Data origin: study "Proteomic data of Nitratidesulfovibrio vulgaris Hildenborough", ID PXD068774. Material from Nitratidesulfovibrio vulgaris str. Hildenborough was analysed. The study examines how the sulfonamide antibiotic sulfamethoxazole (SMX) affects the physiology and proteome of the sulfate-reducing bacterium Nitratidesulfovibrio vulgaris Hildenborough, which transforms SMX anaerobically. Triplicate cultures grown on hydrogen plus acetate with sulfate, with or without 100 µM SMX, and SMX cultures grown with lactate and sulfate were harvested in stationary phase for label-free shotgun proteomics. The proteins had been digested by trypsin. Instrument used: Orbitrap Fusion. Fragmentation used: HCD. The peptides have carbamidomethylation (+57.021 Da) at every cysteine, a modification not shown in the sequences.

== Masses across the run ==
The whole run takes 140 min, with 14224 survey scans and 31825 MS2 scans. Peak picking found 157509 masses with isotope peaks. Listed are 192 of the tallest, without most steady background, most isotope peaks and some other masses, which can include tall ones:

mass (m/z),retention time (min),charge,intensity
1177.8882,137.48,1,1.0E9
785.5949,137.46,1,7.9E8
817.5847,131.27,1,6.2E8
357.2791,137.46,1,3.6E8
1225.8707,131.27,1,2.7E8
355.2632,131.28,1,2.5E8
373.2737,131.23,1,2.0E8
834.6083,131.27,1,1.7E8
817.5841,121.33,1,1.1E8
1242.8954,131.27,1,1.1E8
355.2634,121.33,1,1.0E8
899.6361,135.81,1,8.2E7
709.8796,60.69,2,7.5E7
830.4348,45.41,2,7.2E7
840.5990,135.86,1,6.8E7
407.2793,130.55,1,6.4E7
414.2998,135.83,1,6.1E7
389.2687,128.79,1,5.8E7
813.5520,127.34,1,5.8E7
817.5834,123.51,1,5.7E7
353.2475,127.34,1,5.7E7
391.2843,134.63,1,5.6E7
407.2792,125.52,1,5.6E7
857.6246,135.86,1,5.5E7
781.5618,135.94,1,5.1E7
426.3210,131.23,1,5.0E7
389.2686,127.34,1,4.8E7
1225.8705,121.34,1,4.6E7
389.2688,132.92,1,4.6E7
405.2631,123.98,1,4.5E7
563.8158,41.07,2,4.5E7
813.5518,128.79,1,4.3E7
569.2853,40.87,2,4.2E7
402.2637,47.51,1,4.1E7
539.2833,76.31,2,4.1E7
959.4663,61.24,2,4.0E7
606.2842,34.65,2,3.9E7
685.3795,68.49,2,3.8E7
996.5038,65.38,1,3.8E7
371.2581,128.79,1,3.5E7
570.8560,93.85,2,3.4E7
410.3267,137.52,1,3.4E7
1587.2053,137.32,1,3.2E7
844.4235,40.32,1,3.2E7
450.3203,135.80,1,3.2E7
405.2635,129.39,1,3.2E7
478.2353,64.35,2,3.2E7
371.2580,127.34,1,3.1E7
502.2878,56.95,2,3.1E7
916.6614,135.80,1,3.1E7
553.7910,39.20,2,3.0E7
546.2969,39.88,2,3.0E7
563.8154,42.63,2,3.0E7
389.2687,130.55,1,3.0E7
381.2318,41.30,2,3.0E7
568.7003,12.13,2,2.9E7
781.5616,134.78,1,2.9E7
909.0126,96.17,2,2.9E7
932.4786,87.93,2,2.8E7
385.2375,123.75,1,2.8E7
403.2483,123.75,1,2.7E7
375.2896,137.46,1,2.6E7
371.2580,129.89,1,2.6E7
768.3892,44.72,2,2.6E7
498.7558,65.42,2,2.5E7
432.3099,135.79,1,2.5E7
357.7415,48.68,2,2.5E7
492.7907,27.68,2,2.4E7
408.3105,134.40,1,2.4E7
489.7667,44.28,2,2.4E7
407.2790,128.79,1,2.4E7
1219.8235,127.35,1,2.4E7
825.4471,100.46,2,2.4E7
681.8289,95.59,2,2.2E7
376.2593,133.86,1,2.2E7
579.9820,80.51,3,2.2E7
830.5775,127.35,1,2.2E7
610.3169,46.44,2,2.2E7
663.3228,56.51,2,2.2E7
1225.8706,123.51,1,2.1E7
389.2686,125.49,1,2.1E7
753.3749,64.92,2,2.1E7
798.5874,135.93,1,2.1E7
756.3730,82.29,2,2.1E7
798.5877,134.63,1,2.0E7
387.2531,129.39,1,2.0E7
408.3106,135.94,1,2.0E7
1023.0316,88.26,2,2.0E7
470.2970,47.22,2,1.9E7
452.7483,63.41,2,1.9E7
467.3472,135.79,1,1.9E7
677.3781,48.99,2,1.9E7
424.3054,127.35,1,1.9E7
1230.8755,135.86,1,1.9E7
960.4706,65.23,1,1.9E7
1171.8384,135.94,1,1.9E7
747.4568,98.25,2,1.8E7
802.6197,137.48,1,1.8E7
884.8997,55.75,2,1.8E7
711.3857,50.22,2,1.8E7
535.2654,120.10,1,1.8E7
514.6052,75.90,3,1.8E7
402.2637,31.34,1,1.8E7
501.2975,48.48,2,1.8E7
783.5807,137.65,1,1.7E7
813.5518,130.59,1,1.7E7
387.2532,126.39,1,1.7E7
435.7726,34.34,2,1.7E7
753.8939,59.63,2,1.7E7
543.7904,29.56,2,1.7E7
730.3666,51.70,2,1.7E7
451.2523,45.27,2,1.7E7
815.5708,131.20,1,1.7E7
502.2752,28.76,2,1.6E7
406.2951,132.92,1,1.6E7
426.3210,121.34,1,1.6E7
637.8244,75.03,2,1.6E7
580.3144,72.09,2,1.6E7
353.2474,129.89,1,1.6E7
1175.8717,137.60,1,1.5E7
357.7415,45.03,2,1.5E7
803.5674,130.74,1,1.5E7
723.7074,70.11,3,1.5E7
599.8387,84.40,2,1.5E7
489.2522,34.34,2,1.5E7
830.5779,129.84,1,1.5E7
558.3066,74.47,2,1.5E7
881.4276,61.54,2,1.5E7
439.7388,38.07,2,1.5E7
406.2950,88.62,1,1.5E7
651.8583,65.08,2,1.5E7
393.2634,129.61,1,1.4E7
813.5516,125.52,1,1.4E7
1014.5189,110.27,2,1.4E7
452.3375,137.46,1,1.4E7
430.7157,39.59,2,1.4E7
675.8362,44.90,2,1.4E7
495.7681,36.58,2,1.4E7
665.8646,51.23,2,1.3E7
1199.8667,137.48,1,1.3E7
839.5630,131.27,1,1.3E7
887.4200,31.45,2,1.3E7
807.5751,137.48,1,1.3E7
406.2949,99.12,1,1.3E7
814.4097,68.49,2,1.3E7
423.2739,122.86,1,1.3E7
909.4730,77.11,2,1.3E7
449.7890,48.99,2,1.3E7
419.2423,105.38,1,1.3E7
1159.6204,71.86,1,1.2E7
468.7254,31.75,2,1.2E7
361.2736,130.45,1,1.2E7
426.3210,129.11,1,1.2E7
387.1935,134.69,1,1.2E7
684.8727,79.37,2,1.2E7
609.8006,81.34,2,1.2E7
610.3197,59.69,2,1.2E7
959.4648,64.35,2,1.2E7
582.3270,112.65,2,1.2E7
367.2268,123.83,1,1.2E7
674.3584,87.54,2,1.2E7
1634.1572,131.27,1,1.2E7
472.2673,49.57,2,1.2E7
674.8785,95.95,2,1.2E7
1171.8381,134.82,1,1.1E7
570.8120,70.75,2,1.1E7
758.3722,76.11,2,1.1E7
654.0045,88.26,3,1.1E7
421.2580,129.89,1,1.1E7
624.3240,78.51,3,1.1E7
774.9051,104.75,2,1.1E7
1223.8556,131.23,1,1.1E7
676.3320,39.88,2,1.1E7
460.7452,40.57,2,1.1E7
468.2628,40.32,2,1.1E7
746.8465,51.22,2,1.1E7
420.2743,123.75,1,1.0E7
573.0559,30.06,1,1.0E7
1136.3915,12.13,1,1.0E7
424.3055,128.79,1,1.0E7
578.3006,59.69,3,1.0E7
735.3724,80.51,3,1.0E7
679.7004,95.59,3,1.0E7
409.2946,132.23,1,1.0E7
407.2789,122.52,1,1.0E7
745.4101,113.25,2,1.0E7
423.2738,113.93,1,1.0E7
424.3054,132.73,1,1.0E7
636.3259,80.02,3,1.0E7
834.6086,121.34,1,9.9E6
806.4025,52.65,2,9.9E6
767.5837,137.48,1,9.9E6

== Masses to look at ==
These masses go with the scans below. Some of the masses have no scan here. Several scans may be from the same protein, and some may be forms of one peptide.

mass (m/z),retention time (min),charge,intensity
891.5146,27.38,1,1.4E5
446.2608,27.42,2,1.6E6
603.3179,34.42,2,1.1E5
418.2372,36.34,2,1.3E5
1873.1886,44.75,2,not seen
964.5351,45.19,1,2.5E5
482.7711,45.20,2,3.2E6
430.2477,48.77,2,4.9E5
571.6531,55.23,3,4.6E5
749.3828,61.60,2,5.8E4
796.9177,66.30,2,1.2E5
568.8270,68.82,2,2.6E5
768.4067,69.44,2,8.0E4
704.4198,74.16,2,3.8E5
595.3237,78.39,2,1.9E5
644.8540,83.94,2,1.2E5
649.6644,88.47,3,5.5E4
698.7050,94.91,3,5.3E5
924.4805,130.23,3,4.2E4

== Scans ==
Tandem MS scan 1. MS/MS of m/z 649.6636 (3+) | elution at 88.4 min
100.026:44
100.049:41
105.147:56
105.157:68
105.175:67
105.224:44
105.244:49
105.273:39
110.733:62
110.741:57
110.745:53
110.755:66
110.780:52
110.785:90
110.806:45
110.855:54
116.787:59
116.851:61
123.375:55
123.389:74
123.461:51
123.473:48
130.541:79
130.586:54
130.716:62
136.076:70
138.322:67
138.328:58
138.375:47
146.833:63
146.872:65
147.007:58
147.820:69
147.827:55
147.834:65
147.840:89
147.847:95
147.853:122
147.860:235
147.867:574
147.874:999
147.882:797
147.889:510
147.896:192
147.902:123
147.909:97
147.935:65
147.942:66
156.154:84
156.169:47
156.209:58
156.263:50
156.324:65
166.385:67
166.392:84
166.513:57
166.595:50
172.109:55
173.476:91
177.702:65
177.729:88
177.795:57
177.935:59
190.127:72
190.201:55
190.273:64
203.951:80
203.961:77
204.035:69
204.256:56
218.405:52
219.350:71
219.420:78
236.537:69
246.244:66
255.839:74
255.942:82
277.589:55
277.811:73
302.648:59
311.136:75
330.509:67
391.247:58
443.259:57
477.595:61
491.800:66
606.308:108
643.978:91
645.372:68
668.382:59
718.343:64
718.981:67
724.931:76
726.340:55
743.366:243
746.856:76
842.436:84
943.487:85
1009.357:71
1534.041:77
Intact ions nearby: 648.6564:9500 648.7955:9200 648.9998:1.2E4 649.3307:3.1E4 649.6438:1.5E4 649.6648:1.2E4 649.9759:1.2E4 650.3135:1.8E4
Match: no confident match

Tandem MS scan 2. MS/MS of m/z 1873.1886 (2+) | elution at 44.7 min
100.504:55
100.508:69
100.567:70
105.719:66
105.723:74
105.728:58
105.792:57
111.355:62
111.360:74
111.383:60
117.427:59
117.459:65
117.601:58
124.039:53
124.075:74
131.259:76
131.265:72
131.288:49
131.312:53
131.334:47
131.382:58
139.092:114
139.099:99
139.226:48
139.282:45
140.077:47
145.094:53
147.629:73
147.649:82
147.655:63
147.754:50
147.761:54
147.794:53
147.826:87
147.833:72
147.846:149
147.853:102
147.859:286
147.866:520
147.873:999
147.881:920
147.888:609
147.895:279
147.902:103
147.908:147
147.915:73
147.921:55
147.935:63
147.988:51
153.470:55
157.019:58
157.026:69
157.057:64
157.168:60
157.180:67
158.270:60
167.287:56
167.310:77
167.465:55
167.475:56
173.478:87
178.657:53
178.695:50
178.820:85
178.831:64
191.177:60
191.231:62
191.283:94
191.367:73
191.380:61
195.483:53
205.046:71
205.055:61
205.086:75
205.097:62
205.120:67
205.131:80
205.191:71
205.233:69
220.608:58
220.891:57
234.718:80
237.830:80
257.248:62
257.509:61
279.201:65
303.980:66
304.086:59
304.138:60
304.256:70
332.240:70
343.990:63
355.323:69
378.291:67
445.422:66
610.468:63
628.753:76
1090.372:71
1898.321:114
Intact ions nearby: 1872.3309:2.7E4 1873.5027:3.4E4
Match: unknown

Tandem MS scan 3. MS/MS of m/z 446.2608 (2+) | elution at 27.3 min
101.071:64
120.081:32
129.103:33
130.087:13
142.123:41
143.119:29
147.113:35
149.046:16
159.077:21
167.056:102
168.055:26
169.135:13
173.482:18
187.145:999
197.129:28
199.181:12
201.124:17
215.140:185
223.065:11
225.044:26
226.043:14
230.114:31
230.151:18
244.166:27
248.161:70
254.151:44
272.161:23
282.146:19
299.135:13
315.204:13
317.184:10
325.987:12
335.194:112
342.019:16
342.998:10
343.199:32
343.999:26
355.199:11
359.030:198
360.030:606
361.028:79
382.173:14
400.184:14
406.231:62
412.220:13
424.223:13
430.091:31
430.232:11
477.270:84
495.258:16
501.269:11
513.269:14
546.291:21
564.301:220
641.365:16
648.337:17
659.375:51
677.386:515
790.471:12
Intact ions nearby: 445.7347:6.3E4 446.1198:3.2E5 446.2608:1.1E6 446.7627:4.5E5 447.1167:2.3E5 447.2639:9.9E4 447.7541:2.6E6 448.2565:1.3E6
Match: TILSAASTK
Confidence: confident
Other contenders: none close
From: RNA-binding protein KhpA (khpA, Q72DU1)
Ions assigned: a2 at 187.15; y7 at 677.39; y6 at 564.30; b2 at 215.14; y3 at 335.19; y5 at 477.27; y2 at 248.16; y4 at 406.23; y7-H2O at 659.38; internal-LSA-H2O at 254.15; y1 at 147.11; y1-H2O at 129.10; internal-LSAA at 343.20; internal-SAA at 230.11; b2-H2O at 197.13; internal-LSA at 272.16; internal-SA at 159.08; y6-H2O at 546.29; y2-H2O at 230.15; internal-LS at 201.12; y1-NH3 at 130.09; y8 at 790.47; y3-H2O at 317.18

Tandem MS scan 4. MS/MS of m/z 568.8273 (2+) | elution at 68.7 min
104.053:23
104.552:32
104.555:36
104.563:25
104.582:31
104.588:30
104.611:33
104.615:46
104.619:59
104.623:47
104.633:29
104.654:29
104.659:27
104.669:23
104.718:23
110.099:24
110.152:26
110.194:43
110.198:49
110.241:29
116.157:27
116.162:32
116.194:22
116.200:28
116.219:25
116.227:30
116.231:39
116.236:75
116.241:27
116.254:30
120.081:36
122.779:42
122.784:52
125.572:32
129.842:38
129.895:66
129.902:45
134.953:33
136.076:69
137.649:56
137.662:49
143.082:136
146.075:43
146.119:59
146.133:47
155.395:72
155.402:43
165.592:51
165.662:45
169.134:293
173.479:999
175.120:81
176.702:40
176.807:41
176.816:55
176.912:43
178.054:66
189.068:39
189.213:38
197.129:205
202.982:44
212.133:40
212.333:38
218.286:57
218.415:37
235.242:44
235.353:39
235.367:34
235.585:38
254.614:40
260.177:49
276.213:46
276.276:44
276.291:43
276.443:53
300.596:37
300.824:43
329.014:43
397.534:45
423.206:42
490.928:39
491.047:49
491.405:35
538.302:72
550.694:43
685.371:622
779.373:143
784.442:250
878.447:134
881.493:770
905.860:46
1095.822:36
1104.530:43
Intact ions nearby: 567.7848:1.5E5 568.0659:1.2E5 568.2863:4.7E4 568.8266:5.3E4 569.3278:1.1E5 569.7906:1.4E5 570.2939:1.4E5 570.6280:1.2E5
Match: AALPVFVTYR
Confidence: confident
Other contenders: none close
From: Penicillin-binding protein 1A (DVU_0633, Q72EE5)
Ions assigned: y7 at 881.49; y5 at 685.37; y6 at 784.44; b2 at 143.08; y1 at 175.12; y4 at 538.30; Imm-Y at 136.08; Imm-F at 120.08

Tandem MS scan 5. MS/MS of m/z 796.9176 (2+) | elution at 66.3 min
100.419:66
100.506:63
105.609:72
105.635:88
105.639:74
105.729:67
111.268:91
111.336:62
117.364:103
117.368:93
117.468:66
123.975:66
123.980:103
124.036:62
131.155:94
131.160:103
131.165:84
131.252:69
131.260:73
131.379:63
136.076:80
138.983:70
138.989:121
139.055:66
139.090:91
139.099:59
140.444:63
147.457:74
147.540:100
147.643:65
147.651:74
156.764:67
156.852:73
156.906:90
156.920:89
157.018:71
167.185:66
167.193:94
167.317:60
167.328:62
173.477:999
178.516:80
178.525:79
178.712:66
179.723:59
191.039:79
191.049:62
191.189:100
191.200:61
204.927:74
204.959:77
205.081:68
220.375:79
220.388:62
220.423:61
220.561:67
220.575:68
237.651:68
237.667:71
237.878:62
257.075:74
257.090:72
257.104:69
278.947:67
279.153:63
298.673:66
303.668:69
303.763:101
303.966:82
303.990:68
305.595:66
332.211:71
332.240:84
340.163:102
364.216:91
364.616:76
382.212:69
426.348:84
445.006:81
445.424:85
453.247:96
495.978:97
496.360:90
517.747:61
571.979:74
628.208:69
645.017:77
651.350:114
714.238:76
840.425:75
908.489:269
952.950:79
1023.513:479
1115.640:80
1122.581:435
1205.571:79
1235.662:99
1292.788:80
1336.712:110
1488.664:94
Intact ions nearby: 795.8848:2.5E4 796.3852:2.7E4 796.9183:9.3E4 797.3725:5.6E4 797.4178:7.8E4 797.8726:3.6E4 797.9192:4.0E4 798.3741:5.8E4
Match: AGQTLVDGTVAYELR
Confidence: fairly confident
Other contenders: none close
From: Flagellar hook-associated protein 1 (DVU_0519, Q72EQ0)
Ions assigned: y9 at 1023.51; y10 at 1122.58; y8 at 908.49; y5 at 651.35; y12 at 1336.71; b4-H2O at 340.16; y11 at 1235.66; b5-H2O at 453.25; Imm-Y at 136.08

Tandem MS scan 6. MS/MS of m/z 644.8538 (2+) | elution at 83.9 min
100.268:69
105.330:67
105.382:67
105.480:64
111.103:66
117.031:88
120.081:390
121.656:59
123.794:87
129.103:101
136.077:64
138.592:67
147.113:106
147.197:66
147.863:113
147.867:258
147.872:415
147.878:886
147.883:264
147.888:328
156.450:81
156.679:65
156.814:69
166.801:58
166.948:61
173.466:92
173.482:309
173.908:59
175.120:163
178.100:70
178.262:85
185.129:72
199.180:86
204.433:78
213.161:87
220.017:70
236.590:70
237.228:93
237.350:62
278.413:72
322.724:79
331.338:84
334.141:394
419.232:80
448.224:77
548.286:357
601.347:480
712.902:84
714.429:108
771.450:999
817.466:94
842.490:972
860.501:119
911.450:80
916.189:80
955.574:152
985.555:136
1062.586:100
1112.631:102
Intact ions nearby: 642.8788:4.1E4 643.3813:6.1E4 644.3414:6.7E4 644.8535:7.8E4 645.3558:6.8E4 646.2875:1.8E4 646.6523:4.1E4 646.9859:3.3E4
Match: ADFIAGLGALGQR
Confidence: confident
Other contenders: none close
From: Uncharacterized protein (DVU_2464, Q728Y8)
Ions assigned: y8 at 771.45; y9 at 842.49; y6 at 601.35; b3 at 334.14; Imm-F at 120.08; y1 at 175.12; y10 at 955.57; y7 at 714.43

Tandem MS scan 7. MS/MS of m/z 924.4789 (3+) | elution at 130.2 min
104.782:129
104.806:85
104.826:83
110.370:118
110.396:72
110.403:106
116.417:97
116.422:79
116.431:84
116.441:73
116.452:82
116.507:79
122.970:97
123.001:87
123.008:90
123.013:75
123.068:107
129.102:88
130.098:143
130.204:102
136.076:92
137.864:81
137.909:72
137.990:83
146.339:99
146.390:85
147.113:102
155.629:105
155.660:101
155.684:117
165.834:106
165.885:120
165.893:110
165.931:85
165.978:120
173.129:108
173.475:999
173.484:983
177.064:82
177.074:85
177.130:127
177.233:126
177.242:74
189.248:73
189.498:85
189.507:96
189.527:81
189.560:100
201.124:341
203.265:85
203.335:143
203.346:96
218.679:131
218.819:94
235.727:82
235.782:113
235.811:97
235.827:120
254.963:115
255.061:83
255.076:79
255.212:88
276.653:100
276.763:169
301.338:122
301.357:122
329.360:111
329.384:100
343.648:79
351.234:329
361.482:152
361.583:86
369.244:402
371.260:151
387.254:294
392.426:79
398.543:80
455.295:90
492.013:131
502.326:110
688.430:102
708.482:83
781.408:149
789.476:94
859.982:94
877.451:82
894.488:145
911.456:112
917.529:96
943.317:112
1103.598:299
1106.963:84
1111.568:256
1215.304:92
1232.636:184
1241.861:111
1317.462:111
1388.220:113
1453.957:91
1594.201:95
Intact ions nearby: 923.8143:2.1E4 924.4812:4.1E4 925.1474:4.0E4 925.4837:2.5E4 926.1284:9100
Match: SLVDKPEDVQVTEVEGEQTSVLELK
Confidence: fairly confident
Other contenders: none close
From: RNA-binding protein KhpA (khpA, Q72DU1)
Ions assigned: b2 at 201.12; y10 at 1103.60; b10 at 1111.57; y11 at 1232.64; y14 2+ at 781.41; y4 at 502.33; a2 at 173.13; y6 at 688.43; y1 at 147.11; y8 at 917.53; y7 at 789.48; y1-H2O at 129.10

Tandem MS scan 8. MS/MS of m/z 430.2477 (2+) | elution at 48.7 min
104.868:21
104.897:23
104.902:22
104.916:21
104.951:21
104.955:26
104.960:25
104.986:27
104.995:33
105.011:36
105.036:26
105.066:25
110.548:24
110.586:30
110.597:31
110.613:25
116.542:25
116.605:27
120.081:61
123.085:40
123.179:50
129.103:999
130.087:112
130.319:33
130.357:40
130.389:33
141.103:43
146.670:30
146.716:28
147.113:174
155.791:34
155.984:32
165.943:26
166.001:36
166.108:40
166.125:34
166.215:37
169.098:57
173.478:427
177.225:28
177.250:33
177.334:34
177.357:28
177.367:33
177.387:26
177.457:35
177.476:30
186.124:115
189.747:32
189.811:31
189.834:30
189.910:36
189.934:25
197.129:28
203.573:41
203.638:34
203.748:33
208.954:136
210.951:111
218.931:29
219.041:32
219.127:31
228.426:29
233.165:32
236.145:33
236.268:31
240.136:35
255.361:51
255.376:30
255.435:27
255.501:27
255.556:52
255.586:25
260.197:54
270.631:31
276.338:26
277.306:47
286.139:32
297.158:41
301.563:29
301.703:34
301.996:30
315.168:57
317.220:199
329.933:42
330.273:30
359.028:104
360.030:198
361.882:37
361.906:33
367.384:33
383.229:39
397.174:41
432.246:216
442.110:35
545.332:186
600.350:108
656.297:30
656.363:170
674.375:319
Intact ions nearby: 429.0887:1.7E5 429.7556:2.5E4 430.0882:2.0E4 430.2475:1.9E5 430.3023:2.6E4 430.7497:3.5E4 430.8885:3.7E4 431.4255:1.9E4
Match: VAKEDLGK
Confidence: fairly confident
Other contenders: none close
From: RNA-binding protein KhpA (khpA, Q72DU1)
Ions assigned: y1-H2O at 129.10; y4 at 432.25; y3 at 317.22; y1 at 147.11; b6 at 656.36; y2-H2O at 186.12; y1-NH3 at 130.09

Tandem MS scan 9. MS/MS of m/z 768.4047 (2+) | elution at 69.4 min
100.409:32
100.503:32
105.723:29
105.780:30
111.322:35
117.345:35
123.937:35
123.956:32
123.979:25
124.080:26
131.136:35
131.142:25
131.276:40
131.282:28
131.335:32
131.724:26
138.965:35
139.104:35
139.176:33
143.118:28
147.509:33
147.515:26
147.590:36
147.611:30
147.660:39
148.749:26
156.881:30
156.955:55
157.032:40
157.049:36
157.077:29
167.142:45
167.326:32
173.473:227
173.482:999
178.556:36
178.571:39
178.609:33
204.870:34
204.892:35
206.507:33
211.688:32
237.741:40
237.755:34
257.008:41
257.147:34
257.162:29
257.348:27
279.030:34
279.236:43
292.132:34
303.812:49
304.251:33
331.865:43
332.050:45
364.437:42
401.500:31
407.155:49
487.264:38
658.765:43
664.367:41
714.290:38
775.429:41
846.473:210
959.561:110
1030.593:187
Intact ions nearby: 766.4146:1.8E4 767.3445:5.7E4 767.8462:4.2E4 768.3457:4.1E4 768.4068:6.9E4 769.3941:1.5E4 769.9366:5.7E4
Match: AYGDVAIAASDTIIR
Confidence: fairly confident
Other contenders: none close
From: Uncharacterized protein (DVU_2464, Q728Y8)
Ions assigned: y8 at 846.47; y10 at 1030.59; y9 at 959.56; b4 at 407.16; y7 at 775.43; b3 at 292.13

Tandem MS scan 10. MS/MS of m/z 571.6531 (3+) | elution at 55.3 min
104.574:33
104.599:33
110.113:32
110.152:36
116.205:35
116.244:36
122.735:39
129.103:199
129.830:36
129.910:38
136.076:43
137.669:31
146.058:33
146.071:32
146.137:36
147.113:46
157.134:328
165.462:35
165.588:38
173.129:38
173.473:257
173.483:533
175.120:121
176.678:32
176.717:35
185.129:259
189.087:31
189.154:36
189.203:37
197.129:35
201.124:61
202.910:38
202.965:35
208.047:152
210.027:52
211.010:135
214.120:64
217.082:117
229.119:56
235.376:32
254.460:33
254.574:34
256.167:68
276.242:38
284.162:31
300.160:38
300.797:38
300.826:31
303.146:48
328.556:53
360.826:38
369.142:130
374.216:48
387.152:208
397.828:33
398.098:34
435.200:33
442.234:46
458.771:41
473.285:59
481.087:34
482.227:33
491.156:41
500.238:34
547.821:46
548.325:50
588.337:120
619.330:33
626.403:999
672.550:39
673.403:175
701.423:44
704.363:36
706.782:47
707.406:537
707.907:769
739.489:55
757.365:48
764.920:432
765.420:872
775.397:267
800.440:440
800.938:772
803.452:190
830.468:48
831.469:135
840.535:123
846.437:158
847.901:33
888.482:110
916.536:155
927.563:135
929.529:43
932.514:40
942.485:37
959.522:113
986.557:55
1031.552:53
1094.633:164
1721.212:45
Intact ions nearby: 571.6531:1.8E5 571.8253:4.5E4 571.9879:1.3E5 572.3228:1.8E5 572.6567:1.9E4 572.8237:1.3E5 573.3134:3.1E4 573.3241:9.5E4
Match: IADYRPPQVTVVQAR
Confidence: confident
Other contenders: none close
From: Penicillin-binding protein 1A (DVU_0633, Q72EE5)
Ions assigned: y14 2+ M+1 at 800.94; y12 2+ M+1 at 707.91; y12 2+ at 707.41; y14 2+ at 800.44; y13 2+ at 764.92; a2 at 157.13; b2 at 185.13; y6 at 673.40; y10 at 1094.63; y1 at 175.12; y4 at 473.29; y10 2+ M+1 at 548.33; y3 at 374.22; y10 2+ at 547.82; Imm-Y at 136.08; b3 at 300.16; b5 at 619.33; internal-DYR at 435.20

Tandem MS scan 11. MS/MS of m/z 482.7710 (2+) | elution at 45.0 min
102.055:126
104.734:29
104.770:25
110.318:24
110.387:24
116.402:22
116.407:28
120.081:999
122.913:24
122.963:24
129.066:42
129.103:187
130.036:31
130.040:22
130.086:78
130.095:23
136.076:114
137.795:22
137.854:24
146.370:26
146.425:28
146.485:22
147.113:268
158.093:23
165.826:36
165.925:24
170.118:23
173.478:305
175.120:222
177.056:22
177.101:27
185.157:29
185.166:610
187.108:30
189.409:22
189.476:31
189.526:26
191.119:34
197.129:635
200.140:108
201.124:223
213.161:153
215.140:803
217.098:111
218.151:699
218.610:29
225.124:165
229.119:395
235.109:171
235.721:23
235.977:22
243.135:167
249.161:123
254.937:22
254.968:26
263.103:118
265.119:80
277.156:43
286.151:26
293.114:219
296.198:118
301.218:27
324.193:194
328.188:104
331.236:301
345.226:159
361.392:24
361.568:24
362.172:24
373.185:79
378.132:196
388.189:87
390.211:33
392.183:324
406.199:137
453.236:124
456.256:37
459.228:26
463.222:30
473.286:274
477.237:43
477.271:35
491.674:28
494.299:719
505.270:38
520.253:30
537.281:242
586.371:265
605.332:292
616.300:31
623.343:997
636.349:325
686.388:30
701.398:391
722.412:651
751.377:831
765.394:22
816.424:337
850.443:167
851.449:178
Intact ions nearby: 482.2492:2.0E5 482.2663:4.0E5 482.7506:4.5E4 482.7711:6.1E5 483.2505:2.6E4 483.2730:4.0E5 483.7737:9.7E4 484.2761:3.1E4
Match: ELVEYIAK
Confidence: confident
Other contenders: none close
From: RNA-binding protein KhpA (khpA, Q72DU1)
Ions assigned: y5 at 623.34; a2 at 215.14; y4 at 494.30; y2 at 218.15; y6 at 722.41; internal-VEY at 392.18; y3 at 331.24; y5-H2O at 605.33; y1 at 147.11; y2-NH3 at 201.12; b3-H2O at 324.19; y1-H2O at 129.10; b2 at 243.14; b2-H2O at 225.12; internal-EYI at 406.20; a1 at 102.06; b4-H2O at 453.24; Imm-Y at 136.08; y2-H2O at 200.14; internal-EYI-H2O at 388.19; y1-NH3 at 130.09; internal-EYIA at 477.24; internal-LVEY at 505.27; y4-NH3 at 477.27; b5-H2O at 616.30
Likely also present: FDDIQGLR [z=2] - y1 at 175.12; b2 at 263.10; y3 at 345.23; b3 at 378.13; y4 at 473.29; y5 at 586.37; y6 at 701.40; y7 at 816.42

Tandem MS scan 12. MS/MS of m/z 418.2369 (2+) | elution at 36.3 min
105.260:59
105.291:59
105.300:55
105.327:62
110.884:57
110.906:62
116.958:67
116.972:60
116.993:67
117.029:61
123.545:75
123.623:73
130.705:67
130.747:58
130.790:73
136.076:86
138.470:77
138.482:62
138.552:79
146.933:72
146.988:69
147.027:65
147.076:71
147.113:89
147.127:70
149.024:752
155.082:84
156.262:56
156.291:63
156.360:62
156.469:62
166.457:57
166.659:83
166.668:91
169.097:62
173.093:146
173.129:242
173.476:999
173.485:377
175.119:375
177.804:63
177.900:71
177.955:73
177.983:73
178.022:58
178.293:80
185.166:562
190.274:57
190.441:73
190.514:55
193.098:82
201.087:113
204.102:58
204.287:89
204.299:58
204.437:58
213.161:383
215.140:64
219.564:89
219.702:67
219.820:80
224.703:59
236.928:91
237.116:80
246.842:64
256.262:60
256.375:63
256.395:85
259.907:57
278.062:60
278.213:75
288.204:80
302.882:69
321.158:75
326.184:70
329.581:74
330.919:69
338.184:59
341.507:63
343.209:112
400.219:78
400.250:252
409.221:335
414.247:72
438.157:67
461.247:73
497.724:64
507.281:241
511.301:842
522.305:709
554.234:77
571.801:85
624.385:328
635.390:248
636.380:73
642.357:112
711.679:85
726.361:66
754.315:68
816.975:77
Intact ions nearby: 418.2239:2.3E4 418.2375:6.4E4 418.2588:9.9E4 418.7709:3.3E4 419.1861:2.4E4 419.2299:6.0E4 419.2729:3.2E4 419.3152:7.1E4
Match: EAILAYR
Confidence: confident
Other contenders: none close
From: Penicillin-binding protein 1A (DVU_0633, Q72EE5)
Ions assigned: y4 at 522.31; y1 at 175.12; y3 at 409.22; y5 at 635.39; a2 at 173.09; b2 at 201.09; Imm-Y at 136.08; y2-NH3 at 321.16; y2 at 338.18

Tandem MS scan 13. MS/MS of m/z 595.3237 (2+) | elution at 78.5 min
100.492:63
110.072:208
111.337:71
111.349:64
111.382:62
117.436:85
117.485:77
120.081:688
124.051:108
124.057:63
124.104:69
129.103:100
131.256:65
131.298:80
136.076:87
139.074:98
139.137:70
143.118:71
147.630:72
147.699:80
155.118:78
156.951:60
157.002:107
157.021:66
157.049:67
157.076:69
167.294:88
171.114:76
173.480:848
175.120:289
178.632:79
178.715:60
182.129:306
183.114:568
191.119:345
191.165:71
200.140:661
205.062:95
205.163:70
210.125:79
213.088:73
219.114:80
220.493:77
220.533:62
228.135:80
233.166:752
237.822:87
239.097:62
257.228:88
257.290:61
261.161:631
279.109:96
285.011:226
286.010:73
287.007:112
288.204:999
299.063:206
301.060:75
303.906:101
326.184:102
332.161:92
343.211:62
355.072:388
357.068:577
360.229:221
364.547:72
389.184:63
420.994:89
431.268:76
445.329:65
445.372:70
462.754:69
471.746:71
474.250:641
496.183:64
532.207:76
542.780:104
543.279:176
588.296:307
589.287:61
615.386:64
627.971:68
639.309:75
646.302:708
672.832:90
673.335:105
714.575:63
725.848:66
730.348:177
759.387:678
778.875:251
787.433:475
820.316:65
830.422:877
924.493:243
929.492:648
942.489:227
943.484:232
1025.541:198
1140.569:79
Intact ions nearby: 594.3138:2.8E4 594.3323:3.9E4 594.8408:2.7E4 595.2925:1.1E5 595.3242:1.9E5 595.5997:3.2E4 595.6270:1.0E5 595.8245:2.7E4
Match: FLVALGDMPAR
Confidence: confident
Other contenders: none close
From: Penicillin-binding protein 1A (DVU_0633, Q72EE5)
Ions assigned: y8 at 830.42; a2 at 233.17; y6 at 646.30; Imm-F at 120.08; y7 at 759.39; y9 at 929.49; y4 at 474.25; b2 at 261.16; y1 at 175.12; b3 at 360.23; y10-NH3 at 1025.54; y3-NH3 at 326.18; b4 at 431.27; y3 at 343.21
Likely also present: QVPDGFDTHGDIVDLR [z=3] - b2 at 228.14; y2 at 288.20; y5 at 615.39; y7 at 787.43; y8 at 924.49; y10 at 1140.57

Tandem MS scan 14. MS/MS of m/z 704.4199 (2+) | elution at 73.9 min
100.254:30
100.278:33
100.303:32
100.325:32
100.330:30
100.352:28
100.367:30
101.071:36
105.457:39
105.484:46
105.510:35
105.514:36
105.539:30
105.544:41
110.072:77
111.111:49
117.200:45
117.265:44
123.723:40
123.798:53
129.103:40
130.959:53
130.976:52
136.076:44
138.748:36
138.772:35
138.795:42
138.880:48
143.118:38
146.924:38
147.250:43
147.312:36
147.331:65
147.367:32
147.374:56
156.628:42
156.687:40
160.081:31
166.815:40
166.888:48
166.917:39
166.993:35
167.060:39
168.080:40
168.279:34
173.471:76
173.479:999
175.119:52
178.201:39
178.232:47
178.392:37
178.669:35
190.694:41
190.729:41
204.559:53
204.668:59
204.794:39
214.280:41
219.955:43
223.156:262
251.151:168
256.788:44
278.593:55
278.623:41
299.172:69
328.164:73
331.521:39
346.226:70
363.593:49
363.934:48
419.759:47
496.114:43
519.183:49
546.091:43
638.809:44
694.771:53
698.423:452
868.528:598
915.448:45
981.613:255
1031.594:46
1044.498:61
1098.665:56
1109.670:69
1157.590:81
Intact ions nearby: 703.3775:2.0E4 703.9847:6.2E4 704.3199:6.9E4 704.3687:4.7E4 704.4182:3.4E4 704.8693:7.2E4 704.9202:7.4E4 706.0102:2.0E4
Match: VAQQIGIPAIIER
Confidence: fairly confident
Other contenders: none close
From: Penicillin-binding protein 1A (DVU_0633, Q72EE5)
Ions assigned: y8 at 868.53; y6 at 698.42; y9 at 981.61; internal-AQQ at 328.16; b3 at 299.17; y10 at 1109.67; y1 at 175.12; a2 at 143.12; Imm-Q at 101.07

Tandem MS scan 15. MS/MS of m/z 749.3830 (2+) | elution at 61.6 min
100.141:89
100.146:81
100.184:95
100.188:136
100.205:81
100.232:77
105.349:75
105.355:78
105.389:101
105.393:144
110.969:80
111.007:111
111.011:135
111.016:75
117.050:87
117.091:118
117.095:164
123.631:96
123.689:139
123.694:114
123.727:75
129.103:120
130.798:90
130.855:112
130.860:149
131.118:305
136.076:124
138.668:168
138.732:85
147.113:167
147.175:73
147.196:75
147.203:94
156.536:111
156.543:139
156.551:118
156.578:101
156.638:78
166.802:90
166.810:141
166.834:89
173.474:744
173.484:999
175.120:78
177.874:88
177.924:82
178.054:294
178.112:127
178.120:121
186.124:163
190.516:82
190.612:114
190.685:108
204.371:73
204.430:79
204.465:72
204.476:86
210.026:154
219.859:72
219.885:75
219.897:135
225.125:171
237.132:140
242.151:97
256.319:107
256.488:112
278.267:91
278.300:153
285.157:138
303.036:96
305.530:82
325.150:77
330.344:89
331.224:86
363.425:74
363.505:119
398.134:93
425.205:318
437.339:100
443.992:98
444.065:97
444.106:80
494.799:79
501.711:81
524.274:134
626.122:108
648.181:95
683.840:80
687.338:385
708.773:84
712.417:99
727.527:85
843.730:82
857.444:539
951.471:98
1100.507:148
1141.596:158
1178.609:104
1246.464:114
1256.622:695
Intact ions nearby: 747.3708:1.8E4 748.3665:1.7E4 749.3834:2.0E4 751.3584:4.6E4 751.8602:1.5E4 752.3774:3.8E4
Match: LQDGNIGIYVYDK
Confidence: confident
Other contenders: none close
From: Flagellar hook-associated protein 1 (DVU_0519, Q72EQ0)
Ions assigned: y11 at 1256.62; y7 at 857.44; y5 at 687.34; y3 at 425.21; b2-NH3 at 225.13; y1 at 147.11; y10 at 1141.60; internal-GNI at 285.16; y4 at 524.27; Imm-Y at 136.08; y1-H2O at 129.10; b2 at 242.15; y12-H2O 2+ at 683.84

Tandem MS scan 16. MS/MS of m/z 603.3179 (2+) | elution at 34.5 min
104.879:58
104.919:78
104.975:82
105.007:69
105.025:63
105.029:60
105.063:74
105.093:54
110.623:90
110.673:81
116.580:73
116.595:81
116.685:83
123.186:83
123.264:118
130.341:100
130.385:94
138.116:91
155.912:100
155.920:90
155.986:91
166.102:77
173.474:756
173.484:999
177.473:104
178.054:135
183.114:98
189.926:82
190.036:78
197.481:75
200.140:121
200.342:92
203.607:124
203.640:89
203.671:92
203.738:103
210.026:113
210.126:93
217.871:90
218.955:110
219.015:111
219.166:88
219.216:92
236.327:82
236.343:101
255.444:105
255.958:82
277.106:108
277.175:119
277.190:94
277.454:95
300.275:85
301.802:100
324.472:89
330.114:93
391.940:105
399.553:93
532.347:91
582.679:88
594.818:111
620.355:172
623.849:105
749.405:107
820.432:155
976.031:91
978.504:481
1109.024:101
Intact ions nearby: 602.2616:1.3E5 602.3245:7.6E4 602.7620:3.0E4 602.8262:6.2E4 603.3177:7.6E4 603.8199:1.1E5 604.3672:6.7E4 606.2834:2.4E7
Match: QVSAAEVQFAR
Confidence: fairly confident
Other contenders: none close
From: Uncharacterized protein (DVU_2464, Q728Y8)
Ions assigned: y9 at 978.50; y5 at 620.36; y7 at 820.43; a2 at 200.14; y6 at 749.41; b2-H2O at 210.13

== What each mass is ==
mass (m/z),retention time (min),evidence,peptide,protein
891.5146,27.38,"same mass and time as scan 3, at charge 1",TILSAASTK,khpA
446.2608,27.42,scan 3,TILSAASTK,khpA
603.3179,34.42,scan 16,QVSAAEVQFAR,Uncharacterized protein (Q728Y8)
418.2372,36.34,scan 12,EAILAYR,Penicillin-binding protein 1A (Q72EE5)
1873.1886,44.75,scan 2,not assigned,-
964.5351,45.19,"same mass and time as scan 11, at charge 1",ELVEYIAK,khpA
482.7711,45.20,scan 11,ELVEYIAK,khpA
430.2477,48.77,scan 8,VAKEDLGK,khpA
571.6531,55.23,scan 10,IADYRPPQVTVVQAR,Penicillin-binding protein 1A (Q72EE5)
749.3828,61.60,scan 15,LQDGNIGIYVYDK,Flagellar hook-associated protein 1 (Q72EQ0)
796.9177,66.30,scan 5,AGQTLVDGTVAYELR,Flagellar hook-associated protein 1 (Q72EQ0)
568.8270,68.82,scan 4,AALPVFVTYR,Penicillin-binding protein 1A (Q72EE5)
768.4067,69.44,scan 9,AYGDVAIAASDTIIR,Uncharacterized protein (Q728Y8)
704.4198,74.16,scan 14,VAQQIGIPAIIER,Penicillin-binding protein 1A (Q72EE5)
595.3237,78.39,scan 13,FLVALGDMPAR,Penicillin-binding protein 1A (Q72EE5)
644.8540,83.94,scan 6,ADFIAGLGALGQR,Uncharacterized protein (Q728Y8)
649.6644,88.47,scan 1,not assigned,-
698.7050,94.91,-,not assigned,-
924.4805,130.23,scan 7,SLVDKPEDVQVTEVEGEQTSVLELK,khpA

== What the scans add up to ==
- Scans 3, 7, 8 and 11: 4 peptides of RNA-binding protein KhpA (khpA, Q72DU1). These scans cover residues 4-44 and 58-66 of its 77 residues.
- Scans 4, 10, 12, 13 and 14: 5 peptides of Penicillin-binding protein 1A (DVU_0633, Q72EE5). These scans cover residues 40-54, 68-78, 144-150, 566-578 and 723-732 of its 807 residues.
- Scans 5 and 15: 2 peptides of Flagellar hook-associated protein 1 (DVU_0519, Q72EQ0). These scans cover residues 233-247 and 455-467 of its 698 residues.
- Scans 6, 9 and 16: 3 peptides of Uncharacterized protein (DVU_2464, Q728Y8). These scans cover residues 172-186, 328-338 and 357-369 of its 527 residues.